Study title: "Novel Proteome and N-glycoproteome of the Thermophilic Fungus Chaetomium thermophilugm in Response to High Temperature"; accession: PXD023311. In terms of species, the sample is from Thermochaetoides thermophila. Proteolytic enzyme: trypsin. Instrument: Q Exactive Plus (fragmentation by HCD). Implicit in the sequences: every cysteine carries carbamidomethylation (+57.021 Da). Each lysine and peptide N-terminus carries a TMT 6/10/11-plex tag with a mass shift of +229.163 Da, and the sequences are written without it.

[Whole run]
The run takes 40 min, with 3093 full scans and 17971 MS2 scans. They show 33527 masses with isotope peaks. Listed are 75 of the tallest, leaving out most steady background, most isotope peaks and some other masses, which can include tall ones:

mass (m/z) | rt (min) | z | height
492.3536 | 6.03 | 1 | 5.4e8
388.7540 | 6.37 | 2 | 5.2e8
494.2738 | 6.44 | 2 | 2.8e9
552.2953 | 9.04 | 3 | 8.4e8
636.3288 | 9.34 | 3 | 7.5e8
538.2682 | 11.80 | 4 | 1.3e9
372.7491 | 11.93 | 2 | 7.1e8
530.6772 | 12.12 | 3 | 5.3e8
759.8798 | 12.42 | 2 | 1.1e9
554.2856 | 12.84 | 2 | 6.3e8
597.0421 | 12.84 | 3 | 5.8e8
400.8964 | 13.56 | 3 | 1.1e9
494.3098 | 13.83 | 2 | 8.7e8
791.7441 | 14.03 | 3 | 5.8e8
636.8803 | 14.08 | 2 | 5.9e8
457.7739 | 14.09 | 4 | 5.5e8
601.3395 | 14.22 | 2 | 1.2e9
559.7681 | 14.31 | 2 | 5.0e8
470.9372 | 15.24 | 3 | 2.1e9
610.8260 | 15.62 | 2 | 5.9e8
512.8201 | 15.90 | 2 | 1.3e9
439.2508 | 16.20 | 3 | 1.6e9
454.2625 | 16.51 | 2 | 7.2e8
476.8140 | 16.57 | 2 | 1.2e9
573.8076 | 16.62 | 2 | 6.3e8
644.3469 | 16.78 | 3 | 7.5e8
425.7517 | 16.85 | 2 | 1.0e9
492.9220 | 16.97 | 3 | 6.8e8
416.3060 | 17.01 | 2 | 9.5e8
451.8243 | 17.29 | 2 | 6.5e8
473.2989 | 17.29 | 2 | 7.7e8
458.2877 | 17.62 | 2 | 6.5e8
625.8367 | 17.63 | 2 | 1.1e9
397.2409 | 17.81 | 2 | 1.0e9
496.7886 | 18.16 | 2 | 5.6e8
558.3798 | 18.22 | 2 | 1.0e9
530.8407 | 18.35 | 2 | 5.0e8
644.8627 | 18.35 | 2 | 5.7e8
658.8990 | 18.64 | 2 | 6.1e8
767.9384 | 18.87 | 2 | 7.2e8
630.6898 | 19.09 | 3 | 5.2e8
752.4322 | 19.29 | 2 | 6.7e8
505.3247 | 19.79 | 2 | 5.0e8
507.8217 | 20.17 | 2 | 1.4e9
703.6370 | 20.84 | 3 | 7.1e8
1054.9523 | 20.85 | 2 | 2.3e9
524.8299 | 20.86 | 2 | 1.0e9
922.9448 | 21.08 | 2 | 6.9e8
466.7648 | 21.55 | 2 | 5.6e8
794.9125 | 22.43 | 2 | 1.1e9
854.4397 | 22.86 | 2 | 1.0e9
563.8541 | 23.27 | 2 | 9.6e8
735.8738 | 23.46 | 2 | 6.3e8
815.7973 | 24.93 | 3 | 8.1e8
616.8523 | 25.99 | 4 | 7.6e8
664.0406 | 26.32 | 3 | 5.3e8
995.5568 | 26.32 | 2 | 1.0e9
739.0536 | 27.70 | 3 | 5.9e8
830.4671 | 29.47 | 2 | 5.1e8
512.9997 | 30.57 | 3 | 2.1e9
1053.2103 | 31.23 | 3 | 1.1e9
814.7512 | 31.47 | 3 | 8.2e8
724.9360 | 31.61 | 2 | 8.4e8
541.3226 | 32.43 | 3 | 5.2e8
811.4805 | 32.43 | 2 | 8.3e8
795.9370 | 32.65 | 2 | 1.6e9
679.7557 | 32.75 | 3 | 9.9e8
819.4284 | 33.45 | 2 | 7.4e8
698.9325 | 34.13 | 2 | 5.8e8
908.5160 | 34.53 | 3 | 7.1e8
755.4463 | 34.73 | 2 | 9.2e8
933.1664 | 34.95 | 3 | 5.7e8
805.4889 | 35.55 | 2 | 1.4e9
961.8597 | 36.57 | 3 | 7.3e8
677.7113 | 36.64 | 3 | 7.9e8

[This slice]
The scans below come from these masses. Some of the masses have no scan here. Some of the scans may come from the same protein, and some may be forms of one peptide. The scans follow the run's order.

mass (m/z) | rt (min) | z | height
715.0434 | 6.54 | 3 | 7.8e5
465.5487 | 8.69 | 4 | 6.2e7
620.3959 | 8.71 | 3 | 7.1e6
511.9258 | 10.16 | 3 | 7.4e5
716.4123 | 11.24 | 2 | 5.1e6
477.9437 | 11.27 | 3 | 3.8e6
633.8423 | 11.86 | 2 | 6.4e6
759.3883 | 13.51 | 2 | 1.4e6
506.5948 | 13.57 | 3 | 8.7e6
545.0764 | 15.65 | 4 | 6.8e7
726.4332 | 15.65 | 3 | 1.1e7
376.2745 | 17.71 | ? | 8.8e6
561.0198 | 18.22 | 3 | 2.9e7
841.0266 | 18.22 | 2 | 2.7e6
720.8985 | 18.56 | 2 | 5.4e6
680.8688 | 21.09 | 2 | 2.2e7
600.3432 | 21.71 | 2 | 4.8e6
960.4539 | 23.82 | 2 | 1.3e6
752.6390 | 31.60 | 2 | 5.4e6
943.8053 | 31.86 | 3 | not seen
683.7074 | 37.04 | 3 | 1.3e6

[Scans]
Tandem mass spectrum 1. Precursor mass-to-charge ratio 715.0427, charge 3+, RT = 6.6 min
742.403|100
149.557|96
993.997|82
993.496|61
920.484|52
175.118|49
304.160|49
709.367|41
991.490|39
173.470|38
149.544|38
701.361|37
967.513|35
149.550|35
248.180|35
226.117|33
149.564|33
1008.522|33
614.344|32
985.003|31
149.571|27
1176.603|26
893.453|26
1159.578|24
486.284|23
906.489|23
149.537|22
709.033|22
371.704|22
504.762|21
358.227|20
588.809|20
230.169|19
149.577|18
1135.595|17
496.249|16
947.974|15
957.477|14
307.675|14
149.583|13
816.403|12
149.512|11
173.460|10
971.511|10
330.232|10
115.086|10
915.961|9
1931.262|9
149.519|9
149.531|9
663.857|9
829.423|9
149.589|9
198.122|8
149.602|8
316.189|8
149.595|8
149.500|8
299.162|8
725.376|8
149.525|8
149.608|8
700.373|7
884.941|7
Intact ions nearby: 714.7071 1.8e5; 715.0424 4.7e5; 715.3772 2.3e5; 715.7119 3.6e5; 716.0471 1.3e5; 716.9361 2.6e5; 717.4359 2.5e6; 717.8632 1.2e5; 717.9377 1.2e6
Peak identities: {"742.403": "b4", "920.484": "b14²⁺", "175.118": "y1", "304.160": "y2", "709.367": "precursor-NH3³⁺", "991.490": "y8-NH3", "701.361": "y12²⁺", "967.513": "b6", "226.117": "int(QP)", "1008.522": "y8", "614.344": "b3", "985.003": "b15²⁺", "1176.603": "y10", "893.453": "y15²⁺", "1159.578": "y10-NH3", "486.284": "b2", "709.033": "precursor-H2O³⁺", "504.762": "y8²⁺", "358.227": "b1", "588.809": "y10²⁺", "230.169": "whole tag", "1135.595": "b8", "496.249": "y8-NH3²⁺", "330.232": "a1", "829.423": "y14²⁺", "198.122": "int(QP-CO)", "725.376": "b4-NH3", "884.941": "y15-NH3²⁺"}
Suggested sequence: QQQQPQPAPPPRQEER [confident]
Source protein: GTPase-activator protein for rho-like GTPases-like protein (CTHT_0057270, G0SCH7, Chaetomium thermophilum)

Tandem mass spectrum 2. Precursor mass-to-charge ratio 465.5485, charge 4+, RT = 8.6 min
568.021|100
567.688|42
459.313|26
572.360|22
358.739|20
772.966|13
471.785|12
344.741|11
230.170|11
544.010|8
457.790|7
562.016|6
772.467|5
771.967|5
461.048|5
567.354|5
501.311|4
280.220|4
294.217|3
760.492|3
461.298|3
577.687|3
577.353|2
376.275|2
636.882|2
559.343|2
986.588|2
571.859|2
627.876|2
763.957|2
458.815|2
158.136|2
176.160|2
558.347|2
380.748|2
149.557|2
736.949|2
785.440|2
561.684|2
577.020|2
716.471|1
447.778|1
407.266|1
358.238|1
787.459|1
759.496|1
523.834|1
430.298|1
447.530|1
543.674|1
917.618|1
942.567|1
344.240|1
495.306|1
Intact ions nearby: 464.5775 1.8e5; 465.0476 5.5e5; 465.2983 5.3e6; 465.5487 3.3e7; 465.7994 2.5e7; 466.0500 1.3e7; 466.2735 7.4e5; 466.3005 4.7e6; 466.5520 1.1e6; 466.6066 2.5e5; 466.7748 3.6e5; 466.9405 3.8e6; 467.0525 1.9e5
Peak identities: {"459.313": "y4²⁺", "572.360": "y6²⁺", "358.739": "b2²⁺", "471.785": "b4²⁺", "230.170": "whole tag", "461.048": "precursor-H2O⁴⁺", "294.217": "b1²⁺", "461.298": "precursor-H2O⁴⁺ 13C", "376.275": "y1", "636.882": "y7²⁺", "627.876": "y7-H2O²⁺", "716.471": "b2", "407.266": "b3²⁺", "523.834": "y5²⁺", "917.618": "y4", "942.567": "b4", "495.306": "b7³⁺"}
Suggested sequence: KEPEPSKK [confident]
Source protein: Putative heat shock protein (CTHT_0055270, G0SBY8, Chaetomium thermophilum)

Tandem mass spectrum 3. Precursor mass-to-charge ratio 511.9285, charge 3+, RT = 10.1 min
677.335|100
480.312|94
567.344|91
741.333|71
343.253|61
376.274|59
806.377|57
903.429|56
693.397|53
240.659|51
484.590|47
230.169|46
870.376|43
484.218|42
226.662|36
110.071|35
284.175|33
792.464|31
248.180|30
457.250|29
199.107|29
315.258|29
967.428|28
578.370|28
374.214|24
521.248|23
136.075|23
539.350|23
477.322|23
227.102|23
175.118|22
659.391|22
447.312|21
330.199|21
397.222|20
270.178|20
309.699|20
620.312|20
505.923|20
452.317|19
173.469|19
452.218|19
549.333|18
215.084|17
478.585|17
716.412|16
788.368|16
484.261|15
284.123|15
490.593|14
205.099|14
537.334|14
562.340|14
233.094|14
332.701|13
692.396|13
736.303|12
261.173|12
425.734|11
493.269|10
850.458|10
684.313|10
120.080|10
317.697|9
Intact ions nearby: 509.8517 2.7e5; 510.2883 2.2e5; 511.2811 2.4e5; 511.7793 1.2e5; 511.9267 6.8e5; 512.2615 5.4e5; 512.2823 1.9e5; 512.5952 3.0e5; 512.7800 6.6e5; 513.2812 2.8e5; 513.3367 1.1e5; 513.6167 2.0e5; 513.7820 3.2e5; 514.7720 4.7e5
Peak identities: {"677.335": "y6-CH4SO", "480.312": "b2", "567.344": "b3", "741.333": "y6", "343.253": "b1", "806.377": "y7-CH4SO", "903.429": "y8-CH4SO", "240.659": "b2²⁺", "230.169": "whole tag", "870.376": "y7", "484.218": "y8²⁺", "110.071": "H immonium", "284.175": "b3²⁺", "457.250": "y4-CH4SO", "199.107": "int(PE-CO)", "315.258": "a1", "967.428": "y8", "374.214": "y3", "521.248": "y4", "136.075": "Y immonium", "539.350": "a3", "227.102": "int(PE)", "175.118": "y1", "397.222": "b5²⁺", "620.312": "y5-CH4SO", "505.923": "precursor-H2O³⁺", "452.317": "a2", "452.218": "y8-CH4SO²⁺", "549.333": "b3-H2O", "284.123": "int(PEG)", "490.593": "precursor-CH4SO³⁺", "332.701": "b4²⁺", "425.734": "b6²⁺", "850.458": "b6", "684.313": "y5"}
Suggested sequence: IHSPEGYM(+15.99)QAR [confident]
Source protein: nitric oxide dioxygenase (CTHT_0058780, G0SCY1, Chaetomium thermophilum)

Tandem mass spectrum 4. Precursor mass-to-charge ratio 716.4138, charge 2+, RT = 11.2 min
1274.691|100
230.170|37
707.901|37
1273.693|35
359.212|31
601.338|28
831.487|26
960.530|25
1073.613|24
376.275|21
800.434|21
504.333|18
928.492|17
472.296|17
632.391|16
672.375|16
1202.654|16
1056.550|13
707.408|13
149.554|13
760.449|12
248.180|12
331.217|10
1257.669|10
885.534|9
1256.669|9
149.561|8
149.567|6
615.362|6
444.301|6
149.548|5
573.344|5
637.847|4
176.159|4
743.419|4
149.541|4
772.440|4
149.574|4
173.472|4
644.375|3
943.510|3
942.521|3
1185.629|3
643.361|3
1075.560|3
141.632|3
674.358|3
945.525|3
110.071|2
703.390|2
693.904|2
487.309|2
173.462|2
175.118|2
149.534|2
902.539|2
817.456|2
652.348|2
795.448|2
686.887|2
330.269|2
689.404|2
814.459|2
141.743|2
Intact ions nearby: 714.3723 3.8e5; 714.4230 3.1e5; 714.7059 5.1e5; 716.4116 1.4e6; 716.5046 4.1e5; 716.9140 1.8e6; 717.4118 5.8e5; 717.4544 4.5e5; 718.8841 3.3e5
Peak identities: {"230.170": "whole tag", "707.901": "precursor-NH3²⁺", "359.212": "b1", "601.338": "b3", "831.487": "y5", "960.530": "y6", "1073.613": "y7", "376.275": "y1", "800.434": "b5", "504.333": "y2", "928.492": "b6", "472.296": "b2", "632.391": "y3", "672.375": "b4", "1056.550": "b7", "707.408": "precursor-H2O²⁺", "760.449": "y4", "331.217": "a1", "615.362": "y3-NH3", "444.301": "a2", "573.344": "a3", "743.419": "y4-NH3", "772.440": "a5", "943.510": "y6-NH3", "942.521": "y6-H2O", "487.309": "y2-NH3", "814.459": "y5-NH3"}
Suggested sequence: EIEAQQQK [confident]
Source protein: Putative heat shock protein (CTHT_0055270, G0SBY8, Chaetomium thermophilum)

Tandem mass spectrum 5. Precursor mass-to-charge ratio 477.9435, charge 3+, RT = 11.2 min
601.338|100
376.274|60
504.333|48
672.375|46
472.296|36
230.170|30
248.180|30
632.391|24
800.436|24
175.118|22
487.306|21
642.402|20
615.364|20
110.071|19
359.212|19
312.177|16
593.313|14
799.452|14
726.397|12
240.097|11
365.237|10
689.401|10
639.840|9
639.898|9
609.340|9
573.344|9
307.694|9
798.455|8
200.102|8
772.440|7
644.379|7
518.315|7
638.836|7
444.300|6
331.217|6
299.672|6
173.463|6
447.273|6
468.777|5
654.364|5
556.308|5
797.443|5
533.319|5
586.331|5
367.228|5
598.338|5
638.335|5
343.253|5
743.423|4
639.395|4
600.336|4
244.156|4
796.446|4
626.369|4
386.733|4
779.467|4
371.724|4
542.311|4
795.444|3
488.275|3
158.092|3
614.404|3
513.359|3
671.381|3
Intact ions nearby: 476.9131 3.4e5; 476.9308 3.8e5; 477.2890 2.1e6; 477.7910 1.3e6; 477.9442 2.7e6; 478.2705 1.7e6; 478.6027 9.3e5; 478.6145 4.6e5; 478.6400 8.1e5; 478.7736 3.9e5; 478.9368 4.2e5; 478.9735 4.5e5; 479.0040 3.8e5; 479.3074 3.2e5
Same neutral mass as scan 4, in a different charge state and at about the same time. Recurring here: that scan's b1, b2, b3, b4, b5, y1, y2 and y3.
Peak identities: {"601.338": "b3", "376.274": "y1", "504.333": "y2", "672.375": "b4", "472.296": "b2", "230.170": "whole tag", "632.391": "y3", "800.436": "b5", "487.306": "y2-NH3", "615.364": "y3-NH3", "359.212": "b1", "573.344": "a3", "200.102": "int(AQ)", "772.440": "a5", "644.379": "a4", "444.300": "a2", "331.217": "a1", "654.364": "b4-H2O", "743.423": "y4-NH3", "244.156": "y2-NH3²⁺"}
Suggested sequence: EIEAQQQK [confident]
Source protein: Putative heat shock protein (CTHT_0055270, G0SBY8, Chaetomium thermophilum)

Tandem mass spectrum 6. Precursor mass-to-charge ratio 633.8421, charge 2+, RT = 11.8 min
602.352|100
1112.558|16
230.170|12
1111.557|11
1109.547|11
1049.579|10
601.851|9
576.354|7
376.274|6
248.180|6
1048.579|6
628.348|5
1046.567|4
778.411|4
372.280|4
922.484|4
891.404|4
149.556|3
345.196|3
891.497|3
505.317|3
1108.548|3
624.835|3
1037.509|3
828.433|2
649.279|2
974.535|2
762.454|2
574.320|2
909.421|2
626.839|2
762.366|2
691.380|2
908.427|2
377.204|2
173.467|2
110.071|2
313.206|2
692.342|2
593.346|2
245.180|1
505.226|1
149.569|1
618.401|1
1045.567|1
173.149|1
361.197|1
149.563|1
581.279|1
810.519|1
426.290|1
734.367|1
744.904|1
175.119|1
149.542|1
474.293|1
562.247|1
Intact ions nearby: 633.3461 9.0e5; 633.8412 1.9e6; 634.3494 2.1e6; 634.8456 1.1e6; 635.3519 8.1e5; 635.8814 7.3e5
Peak identities: {"230.170": "whole tag", "376.274": "y1", "922.484": "y6", "891.404": "b6", "345.196": "b1", "505.317": "y2", "624.835": "precursor-H2O²⁺", "649.279": "b4", "762.454": "y5", "762.366": "b5", "505.226": "b2", "618.401": "y3", "734.367": "a5", "562.247": "b3"}
Suggested sequence: DCGSIEK [probable]
Source protein: Carboxy-cis,cis-muconate cyclase-like protein (CTHT_0043430, G0S8U3, Chaetomium thermophilum)
Likely also present: M(+15.99)ISDAEK (2+), giving y3 576.354, y4 691.380, b4 692.342, y5 778.411, y6 891.497

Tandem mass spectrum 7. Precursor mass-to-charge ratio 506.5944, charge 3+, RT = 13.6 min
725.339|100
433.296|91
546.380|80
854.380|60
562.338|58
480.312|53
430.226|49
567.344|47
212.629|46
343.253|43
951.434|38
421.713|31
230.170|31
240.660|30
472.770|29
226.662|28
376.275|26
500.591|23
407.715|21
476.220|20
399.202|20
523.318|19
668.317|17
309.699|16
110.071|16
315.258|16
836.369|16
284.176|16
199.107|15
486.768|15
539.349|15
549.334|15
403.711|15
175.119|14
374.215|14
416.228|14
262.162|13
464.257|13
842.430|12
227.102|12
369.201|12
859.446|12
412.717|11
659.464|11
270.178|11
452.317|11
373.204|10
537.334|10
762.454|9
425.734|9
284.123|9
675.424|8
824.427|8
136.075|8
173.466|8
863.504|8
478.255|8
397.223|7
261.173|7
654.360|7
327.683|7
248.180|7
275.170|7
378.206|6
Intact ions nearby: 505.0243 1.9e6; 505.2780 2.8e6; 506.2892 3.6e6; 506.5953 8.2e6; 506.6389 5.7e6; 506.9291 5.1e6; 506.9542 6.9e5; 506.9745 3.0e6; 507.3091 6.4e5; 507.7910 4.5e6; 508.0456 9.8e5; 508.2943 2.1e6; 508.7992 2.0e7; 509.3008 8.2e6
Relative to scan 3, this peptide measures about 16.00 Da lighter. Recurring here: scan 3's b2, b2²⁺, b3, b3²⁺, b5²⁺, b6²⁺, y1 and y3. Shifted by that mass, divided by the ion's charge: scan 3's y5 to 668.317, y6 to 725.339, y7 to 854.380, y8 to 951.434, y8²⁺ to 476.220.
Peak identities: {"725.339": "y6", "854.380": "y7", "480.312": "b2", "567.344": "b3", "343.253": "b1", "951.434": "y8", "230.170": "whole tag", "240.660": "b2²⁺", "500.591": "precursor-H2O³⁺", "476.220": "y8²⁺", "668.317": "y5", "110.071": "H immonium", "315.258": "a1", "836.369": "y7-H2O", "284.176": "b3²⁺", "199.107": "int(PE-CO)", "539.349": "a3", "549.334": "b3-H2O", "175.119": "y1", "374.215": "y3", "227.102": "int(PE)", "452.317": "a2", "425.734": "b6²⁺", "284.123": "int(PEG)", "136.075": "Y immonium", "397.223": "b5²⁺", "275.170": "b3-H2O²⁺"}
Suggested sequence: IHSPEGYMQAR [confident]
Source protein: nitric oxide dioxygenase (CTHT_0058780, G0SCY1, Chaetomium thermophilum)

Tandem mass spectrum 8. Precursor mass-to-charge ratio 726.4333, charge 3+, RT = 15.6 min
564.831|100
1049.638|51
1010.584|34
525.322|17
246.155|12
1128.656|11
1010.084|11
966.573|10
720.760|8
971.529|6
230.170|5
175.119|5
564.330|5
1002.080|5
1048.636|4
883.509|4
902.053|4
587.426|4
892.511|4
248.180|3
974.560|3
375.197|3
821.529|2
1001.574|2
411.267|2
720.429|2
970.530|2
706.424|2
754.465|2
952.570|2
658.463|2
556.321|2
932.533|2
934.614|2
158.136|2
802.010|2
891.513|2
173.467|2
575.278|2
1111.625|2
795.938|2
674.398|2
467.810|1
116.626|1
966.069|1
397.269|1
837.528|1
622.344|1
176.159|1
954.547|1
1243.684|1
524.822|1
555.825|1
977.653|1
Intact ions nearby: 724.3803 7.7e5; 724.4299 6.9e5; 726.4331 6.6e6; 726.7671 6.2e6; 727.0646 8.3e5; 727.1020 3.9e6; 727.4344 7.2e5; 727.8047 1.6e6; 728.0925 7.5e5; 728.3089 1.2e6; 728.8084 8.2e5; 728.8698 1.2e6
Peak identities: {"564.831": "y8²⁺", "1049.638": "b5", "525.322": "b5²⁺", "246.155": "y2", "1128.656": "y8", "966.573": "b11²⁺", "720.760": "precursor-NH3³⁺", "230.170": "whole tag", "175.119": "y1", "883.509": "int(PVKAEE)", "902.053": "b10²⁺", "587.426": "b1", "375.197": "y3", "821.529": "b3", "411.267": "b3²⁺", "720.429": "precursor-H2O³⁺", "754.465": "int(PVKAE)", "658.463": "b2", "556.321": "y8-NH3²⁺", "932.533": "y6", "934.614": "b4", "802.010": "b8²⁺", "575.278": "y5", "1111.625": "y8-NH3", "795.938": "y12²⁺", "467.810": "b4²⁺", "837.528": "b9²⁺", "622.344": "y9²⁺", "1243.684": "y9", "555.825": "y8-H2O²⁺"}
Suggested sequence: KAYIDPVKAEEAR [confident]
Source protein: Putative heat shock protein (CTHT_0055270, G0SBY8, Chaetomium thermophilum)

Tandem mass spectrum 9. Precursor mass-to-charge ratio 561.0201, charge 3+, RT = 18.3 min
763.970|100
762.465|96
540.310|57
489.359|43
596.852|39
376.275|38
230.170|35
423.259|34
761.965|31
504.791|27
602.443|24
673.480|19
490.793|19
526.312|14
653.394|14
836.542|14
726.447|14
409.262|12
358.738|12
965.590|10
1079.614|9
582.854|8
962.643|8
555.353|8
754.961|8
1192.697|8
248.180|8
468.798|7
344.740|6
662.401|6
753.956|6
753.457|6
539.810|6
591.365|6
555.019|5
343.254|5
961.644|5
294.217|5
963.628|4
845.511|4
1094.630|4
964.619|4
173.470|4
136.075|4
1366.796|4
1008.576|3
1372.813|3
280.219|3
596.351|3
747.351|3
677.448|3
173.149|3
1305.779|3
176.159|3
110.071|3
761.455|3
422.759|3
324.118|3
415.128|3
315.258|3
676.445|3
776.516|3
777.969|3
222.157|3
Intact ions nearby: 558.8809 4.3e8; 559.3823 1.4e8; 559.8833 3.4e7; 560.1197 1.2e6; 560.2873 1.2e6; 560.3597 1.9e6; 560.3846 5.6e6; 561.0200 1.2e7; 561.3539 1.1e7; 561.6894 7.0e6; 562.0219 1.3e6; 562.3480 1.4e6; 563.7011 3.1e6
Peak identities: {"540.310": "b5²⁺", "489.359": "y2", "596.852": "b6²⁺", "376.275": "y1", "230.170": "whole tag", "423.259": "b3²⁺", "504.791": "b4²⁺", "602.443": "y3", "673.480": "y4", "653.394": "b7²⁺", "836.542": "y5", "358.738": "b2²⁺", "965.590": "y6", "1079.614": "b5", "555.353": "precursor-H2O³⁺ 13C", "1192.697": "b6", "555.019": "precursor-H2O³⁺", "294.217": "b1²⁺", "845.511": "b3", "1094.630": "y7", "136.075": "Y immonium", "1008.576": "b4", "1305.779": "b7"}
Suggested sequence: KEEYAIIK [confident]
Source protein: Signal peptidase subunit 3 (CTHT_0028510, G0S7R1, Chaetomium thermophilum)

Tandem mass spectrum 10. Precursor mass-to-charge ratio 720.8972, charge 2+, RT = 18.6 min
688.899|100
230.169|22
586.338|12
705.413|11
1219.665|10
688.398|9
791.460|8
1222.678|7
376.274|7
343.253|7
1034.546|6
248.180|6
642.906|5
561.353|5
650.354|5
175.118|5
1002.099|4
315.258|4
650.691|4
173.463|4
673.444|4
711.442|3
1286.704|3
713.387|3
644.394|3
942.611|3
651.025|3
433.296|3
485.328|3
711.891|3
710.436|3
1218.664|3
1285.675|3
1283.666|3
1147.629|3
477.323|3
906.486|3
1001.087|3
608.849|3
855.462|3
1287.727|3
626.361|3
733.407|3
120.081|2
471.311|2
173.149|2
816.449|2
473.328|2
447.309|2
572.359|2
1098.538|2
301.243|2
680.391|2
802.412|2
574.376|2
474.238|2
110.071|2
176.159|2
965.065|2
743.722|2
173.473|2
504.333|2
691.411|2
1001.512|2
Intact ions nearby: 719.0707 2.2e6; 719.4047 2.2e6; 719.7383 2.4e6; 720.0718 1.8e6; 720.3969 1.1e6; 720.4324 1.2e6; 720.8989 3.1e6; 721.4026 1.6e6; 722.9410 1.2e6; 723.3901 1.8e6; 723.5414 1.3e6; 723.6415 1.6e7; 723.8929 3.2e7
Peak identities: {"688.899": "precursor-CH4SO²⁺", "230.169": "whole tag", "586.338": "b3", "705.413": "a4", "791.460": "y6-CH4SO", "376.274": "y1", "343.253": "b1", "1034.546": "y8-CH4SO", "561.353": "y4", "315.258": "a1", "644.394": "y5-CH4SO", "711.891": "precursor-H2O²⁺", "906.486": "y7-CH4SO", "855.462": "y6", "733.407": "b4", "120.081": "F immonium", "471.311": "b2", "447.309": "y2", "1098.538": "y8", "504.333": "y3"}
Suggested sequence: IQDFM(+15.99)GGAK [confident]
Source protein: Crh-like protein (CTHT_0040700, G0SA20, Chaetomium thermophilum)

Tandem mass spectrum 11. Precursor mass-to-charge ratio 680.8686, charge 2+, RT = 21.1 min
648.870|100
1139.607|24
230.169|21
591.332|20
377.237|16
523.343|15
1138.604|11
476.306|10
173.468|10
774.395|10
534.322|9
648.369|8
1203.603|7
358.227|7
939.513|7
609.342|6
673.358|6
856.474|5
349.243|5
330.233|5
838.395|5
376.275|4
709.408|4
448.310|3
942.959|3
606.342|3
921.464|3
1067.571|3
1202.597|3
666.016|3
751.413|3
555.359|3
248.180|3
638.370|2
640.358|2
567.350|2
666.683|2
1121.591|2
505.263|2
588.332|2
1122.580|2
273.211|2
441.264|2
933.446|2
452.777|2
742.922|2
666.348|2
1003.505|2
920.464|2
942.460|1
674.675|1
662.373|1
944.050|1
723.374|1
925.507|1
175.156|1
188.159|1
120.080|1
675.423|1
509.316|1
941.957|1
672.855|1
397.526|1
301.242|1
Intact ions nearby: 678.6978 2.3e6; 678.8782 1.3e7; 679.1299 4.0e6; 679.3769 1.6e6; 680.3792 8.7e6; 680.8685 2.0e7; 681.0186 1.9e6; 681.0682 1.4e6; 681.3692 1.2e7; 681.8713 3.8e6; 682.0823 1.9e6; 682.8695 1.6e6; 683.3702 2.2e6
Peak identities: {"648.870": "precursor-CH4SO²⁺", "230.169": "whole tag", "523.343": "y2", "774.395": "b5-CH4SO", "358.227": "b1", "939.513": "y6-CH4SO", "856.474": "y5", "330.233": "a1", "838.395": "b5", "376.275": "y1", "709.408": "y4", "921.464": "b6-CH4SO", "638.370": "y3", "505.263": "b2", "588.332": "b3-CH4SO", "441.264": "b2-CH4SO", "1003.505": "y6", "723.374": "b4", "120.080": "F immonium"}
Suggested sequence: QM(+15.99)FADFK [probable]
Source protein: Putative heat shock protein (CTHT_0055270, G0SBY8, Chaetomium thermophilum)

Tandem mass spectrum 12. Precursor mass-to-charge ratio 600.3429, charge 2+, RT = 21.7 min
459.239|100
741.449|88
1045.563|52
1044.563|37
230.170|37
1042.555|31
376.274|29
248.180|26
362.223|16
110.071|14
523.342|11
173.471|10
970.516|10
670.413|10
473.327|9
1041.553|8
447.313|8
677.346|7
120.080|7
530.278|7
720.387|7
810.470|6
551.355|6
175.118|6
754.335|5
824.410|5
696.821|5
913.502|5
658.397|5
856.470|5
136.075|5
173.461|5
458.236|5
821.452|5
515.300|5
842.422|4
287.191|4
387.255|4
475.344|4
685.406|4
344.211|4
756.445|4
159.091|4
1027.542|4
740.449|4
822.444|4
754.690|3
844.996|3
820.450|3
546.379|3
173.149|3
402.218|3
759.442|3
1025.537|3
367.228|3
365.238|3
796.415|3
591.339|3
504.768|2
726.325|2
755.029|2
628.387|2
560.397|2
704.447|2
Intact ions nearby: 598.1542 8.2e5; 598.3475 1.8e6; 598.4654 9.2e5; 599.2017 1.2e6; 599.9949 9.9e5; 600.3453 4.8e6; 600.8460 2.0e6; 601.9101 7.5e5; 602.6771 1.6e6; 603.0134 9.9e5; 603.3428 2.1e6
Peak identities: {"459.239": "b3", "741.449": "y4", "230.170": "whole tag", "376.274": "y1", "523.342": "y2", "670.413": "y3", "677.346": "b5", "120.080": "F immonium", "530.278": "b4", "824.410": "b6", "913.502": "y6", "856.470": "y5", "287.191": "b1", "344.211": "b2", "796.415": "a6", "591.339": "precursor-H2O²⁺"}
Suggested sequence: GGN(+0.98)AFFK [confident]
Source protein: Crh-like protein (CTHT_0040700, G0SA20, Chaetomium thermophilum)

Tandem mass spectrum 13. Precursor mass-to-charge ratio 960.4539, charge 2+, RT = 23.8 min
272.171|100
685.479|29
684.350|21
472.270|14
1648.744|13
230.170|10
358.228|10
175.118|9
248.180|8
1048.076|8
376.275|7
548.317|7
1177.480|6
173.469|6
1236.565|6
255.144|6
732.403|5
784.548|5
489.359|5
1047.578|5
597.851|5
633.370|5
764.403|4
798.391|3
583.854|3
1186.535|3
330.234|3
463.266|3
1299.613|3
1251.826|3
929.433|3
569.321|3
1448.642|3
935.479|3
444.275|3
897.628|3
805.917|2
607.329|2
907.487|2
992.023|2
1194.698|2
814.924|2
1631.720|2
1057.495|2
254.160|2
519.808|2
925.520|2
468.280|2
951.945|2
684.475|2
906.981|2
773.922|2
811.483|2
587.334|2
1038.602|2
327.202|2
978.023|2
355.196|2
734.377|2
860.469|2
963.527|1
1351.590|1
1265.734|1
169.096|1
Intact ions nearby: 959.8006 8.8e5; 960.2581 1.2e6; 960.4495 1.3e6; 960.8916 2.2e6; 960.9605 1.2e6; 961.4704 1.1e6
Peak identities: {"272.171": "y2", "684.350": "b4", "472.270": "b2", "1648.744": "b12", "230.170": "whole tag", "358.228": "b1", "175.118": "y1", "1236.565": "y10", "255.144": "y2-NH3", "798.391": "b5", "1186.535": "b8", "330.234": "a1", "1299.613": "b9", "929.433": "b6", "569.321": "b3", "1448.642": "y12", "444.275": "a2", "1631.720": "b12-NH3", "1057.495": "b7", "254.160": "y2-H2O", "951.945": "precursor-NH3²⁺", "734.377": "y6", "1351.590": "y11"}
Suggested sequence: QNPN(+0.98)NMQELFSDPR [confident]
Source protein: Putative heat shock protein (CTHT_0055270, G0SBY8, Chaetomium thermophilum)

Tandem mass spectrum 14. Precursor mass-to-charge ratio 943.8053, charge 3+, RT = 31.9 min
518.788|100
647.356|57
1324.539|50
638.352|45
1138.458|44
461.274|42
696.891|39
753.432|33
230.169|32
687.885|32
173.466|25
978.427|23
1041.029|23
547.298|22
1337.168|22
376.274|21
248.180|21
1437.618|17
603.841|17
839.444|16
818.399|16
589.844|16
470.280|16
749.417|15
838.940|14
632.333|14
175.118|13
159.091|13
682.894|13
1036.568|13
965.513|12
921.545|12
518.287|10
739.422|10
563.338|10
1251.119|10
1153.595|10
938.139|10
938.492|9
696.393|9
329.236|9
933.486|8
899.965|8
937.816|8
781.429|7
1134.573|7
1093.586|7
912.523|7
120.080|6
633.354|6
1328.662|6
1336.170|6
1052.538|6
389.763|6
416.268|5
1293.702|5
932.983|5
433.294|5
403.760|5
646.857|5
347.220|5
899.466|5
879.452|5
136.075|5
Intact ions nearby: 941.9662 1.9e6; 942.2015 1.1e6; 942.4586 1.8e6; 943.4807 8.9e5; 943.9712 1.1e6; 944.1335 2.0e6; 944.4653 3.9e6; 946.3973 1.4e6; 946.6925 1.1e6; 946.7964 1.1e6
Peak identities: -
Suggested sequence: unknown

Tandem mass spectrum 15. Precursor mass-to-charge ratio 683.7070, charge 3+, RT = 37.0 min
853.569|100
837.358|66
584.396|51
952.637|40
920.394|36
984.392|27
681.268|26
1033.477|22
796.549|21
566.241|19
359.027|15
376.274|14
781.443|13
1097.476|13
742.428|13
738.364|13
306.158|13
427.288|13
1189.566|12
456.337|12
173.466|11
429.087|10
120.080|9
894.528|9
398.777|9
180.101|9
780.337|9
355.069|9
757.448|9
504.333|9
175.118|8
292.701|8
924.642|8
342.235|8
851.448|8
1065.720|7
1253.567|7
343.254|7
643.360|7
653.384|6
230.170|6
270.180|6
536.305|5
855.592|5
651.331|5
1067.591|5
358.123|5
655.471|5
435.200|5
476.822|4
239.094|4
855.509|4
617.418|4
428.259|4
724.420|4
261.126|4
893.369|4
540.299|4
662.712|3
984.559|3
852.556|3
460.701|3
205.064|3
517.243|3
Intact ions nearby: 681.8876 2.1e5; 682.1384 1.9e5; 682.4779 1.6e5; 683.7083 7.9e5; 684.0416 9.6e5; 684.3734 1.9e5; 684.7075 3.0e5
Peak identities: {"853.569": "b6", "837.358": "y7", "584.396": "b3", "952.637": "b7", "920.394": "y8-CH4SO", "984.392": "y8", "681.268": "y5", "1033.477": "y9-CH4SO", "796.549": "b5", "566.241": "y4", "1097.476": "y9", "306.158": "y2", "1189.566": "y11-CH4SO", "456.337": "b2", "780.337": "y6", "175.118": "y1", "924.642": "a7", "1065.720": "b8", "1253.567": "y11", "343.254": "b1", "230.170": "whole tag", "270.180": "int(VLG)", "435.200": "y3", "261.126": "int(LM(+15.99))", "205.064": "int(M(+15.99)G)"}
Suggested sequence: LIQVLGVLM(+15.99)GVDMEMR [confident]
Source protein: Putative heat shock protein (CTHT_0055270, G0SBY8, Chaetomium thermophilum)
Likely also present: NAIDVLETLLSDCK (3+), giving y1 376.274, y2 536.305, b4 643.360, y3 651.331, y4 738.364, b5 742.428, y5 851.448, b6 855.509, b7 984.559

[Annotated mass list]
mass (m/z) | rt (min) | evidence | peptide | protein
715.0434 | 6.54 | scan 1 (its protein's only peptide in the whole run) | QQQQPQPAPPPRQEER | GTPase-activator protein for rho-like GTPases-like protein (G0SCH7) (rests on one peptide)
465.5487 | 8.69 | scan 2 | KEPEPSKK | Putative heat shock protein (G0SBY8)
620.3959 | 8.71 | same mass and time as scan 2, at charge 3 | KEPEPSKK | Putative heat shock protein (G0SBY8)
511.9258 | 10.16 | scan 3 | IHSPEGYM(+15.99)QAR | nitric oxide dioxygenase (G0SCY1)
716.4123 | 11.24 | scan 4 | EIEAQQQK | Putative heat shock protein (G0SBY8)
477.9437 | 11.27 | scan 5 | EIEAQQQK | Putative heat shock protein (G0SBY8)
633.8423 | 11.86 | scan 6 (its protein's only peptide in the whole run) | DCGSIEK | Carboxy-cis,cis-muconate cyclase-like protein (G0S8U3) (rests on one peptide)
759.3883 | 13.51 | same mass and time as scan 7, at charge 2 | IHSPEGYMQAR | nitric oxide dioxygenase (G0SCY1)
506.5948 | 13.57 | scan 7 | IHSPEGYMQAR | nitric oxide dioxygenase (G0SCY1)
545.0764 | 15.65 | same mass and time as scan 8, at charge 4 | KAYIDPVKAEEAR | Putative heat shock protein (G0SBY8)
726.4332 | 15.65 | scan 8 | KAYIDPVKAEEAR | Putative heat shock protein (G0SBY8)
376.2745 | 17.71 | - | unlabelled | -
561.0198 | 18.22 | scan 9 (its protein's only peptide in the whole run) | KEEYAIIK | Signal peptidase subunit 3 (G0S7R1) (rests on one peptide)
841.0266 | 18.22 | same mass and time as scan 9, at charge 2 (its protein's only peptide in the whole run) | KEEYAIIK | Signal peptidase subunit 3 (G0S7R1) (rests on one peptide)
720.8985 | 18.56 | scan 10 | IQDFM(+15.99)GGAK | Crh-like protein (G0SA20)
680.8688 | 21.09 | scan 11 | QM(+15.99)FADFK | Putative heat shock protein (G0SBY8)
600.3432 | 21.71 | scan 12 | GGN(+0.98)AFFK | Crh-like protein (G0SA20)
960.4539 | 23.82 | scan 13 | QNPN(+0.98)NMQELFSDPR | Putative heat shock protein (G0SBY8)
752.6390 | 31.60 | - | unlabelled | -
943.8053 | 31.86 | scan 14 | unlabelled | -
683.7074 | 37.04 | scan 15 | LIQVLGVLM(+15.99)GVDMEMR | Putative heat shock protein (G0SBY8)

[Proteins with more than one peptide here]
- Scans 2, 4, 5, 8, 11, 13 and 15: 6 peptides of Putative heat shock protein (CTHT_0055270, G0SBY8, Chaetomium thermophilum). These scans cover residues 172-201, 226-233, 322-328, 383-395 and 500-507 of its 583 residues.
- Scans 10 and 12: 2 peptides of Crh-like protein (CTHT_0040700, G0SA20, Chaetomium thermophilum). These scans cover residues 53-59 and 246-254 of its 383 residues.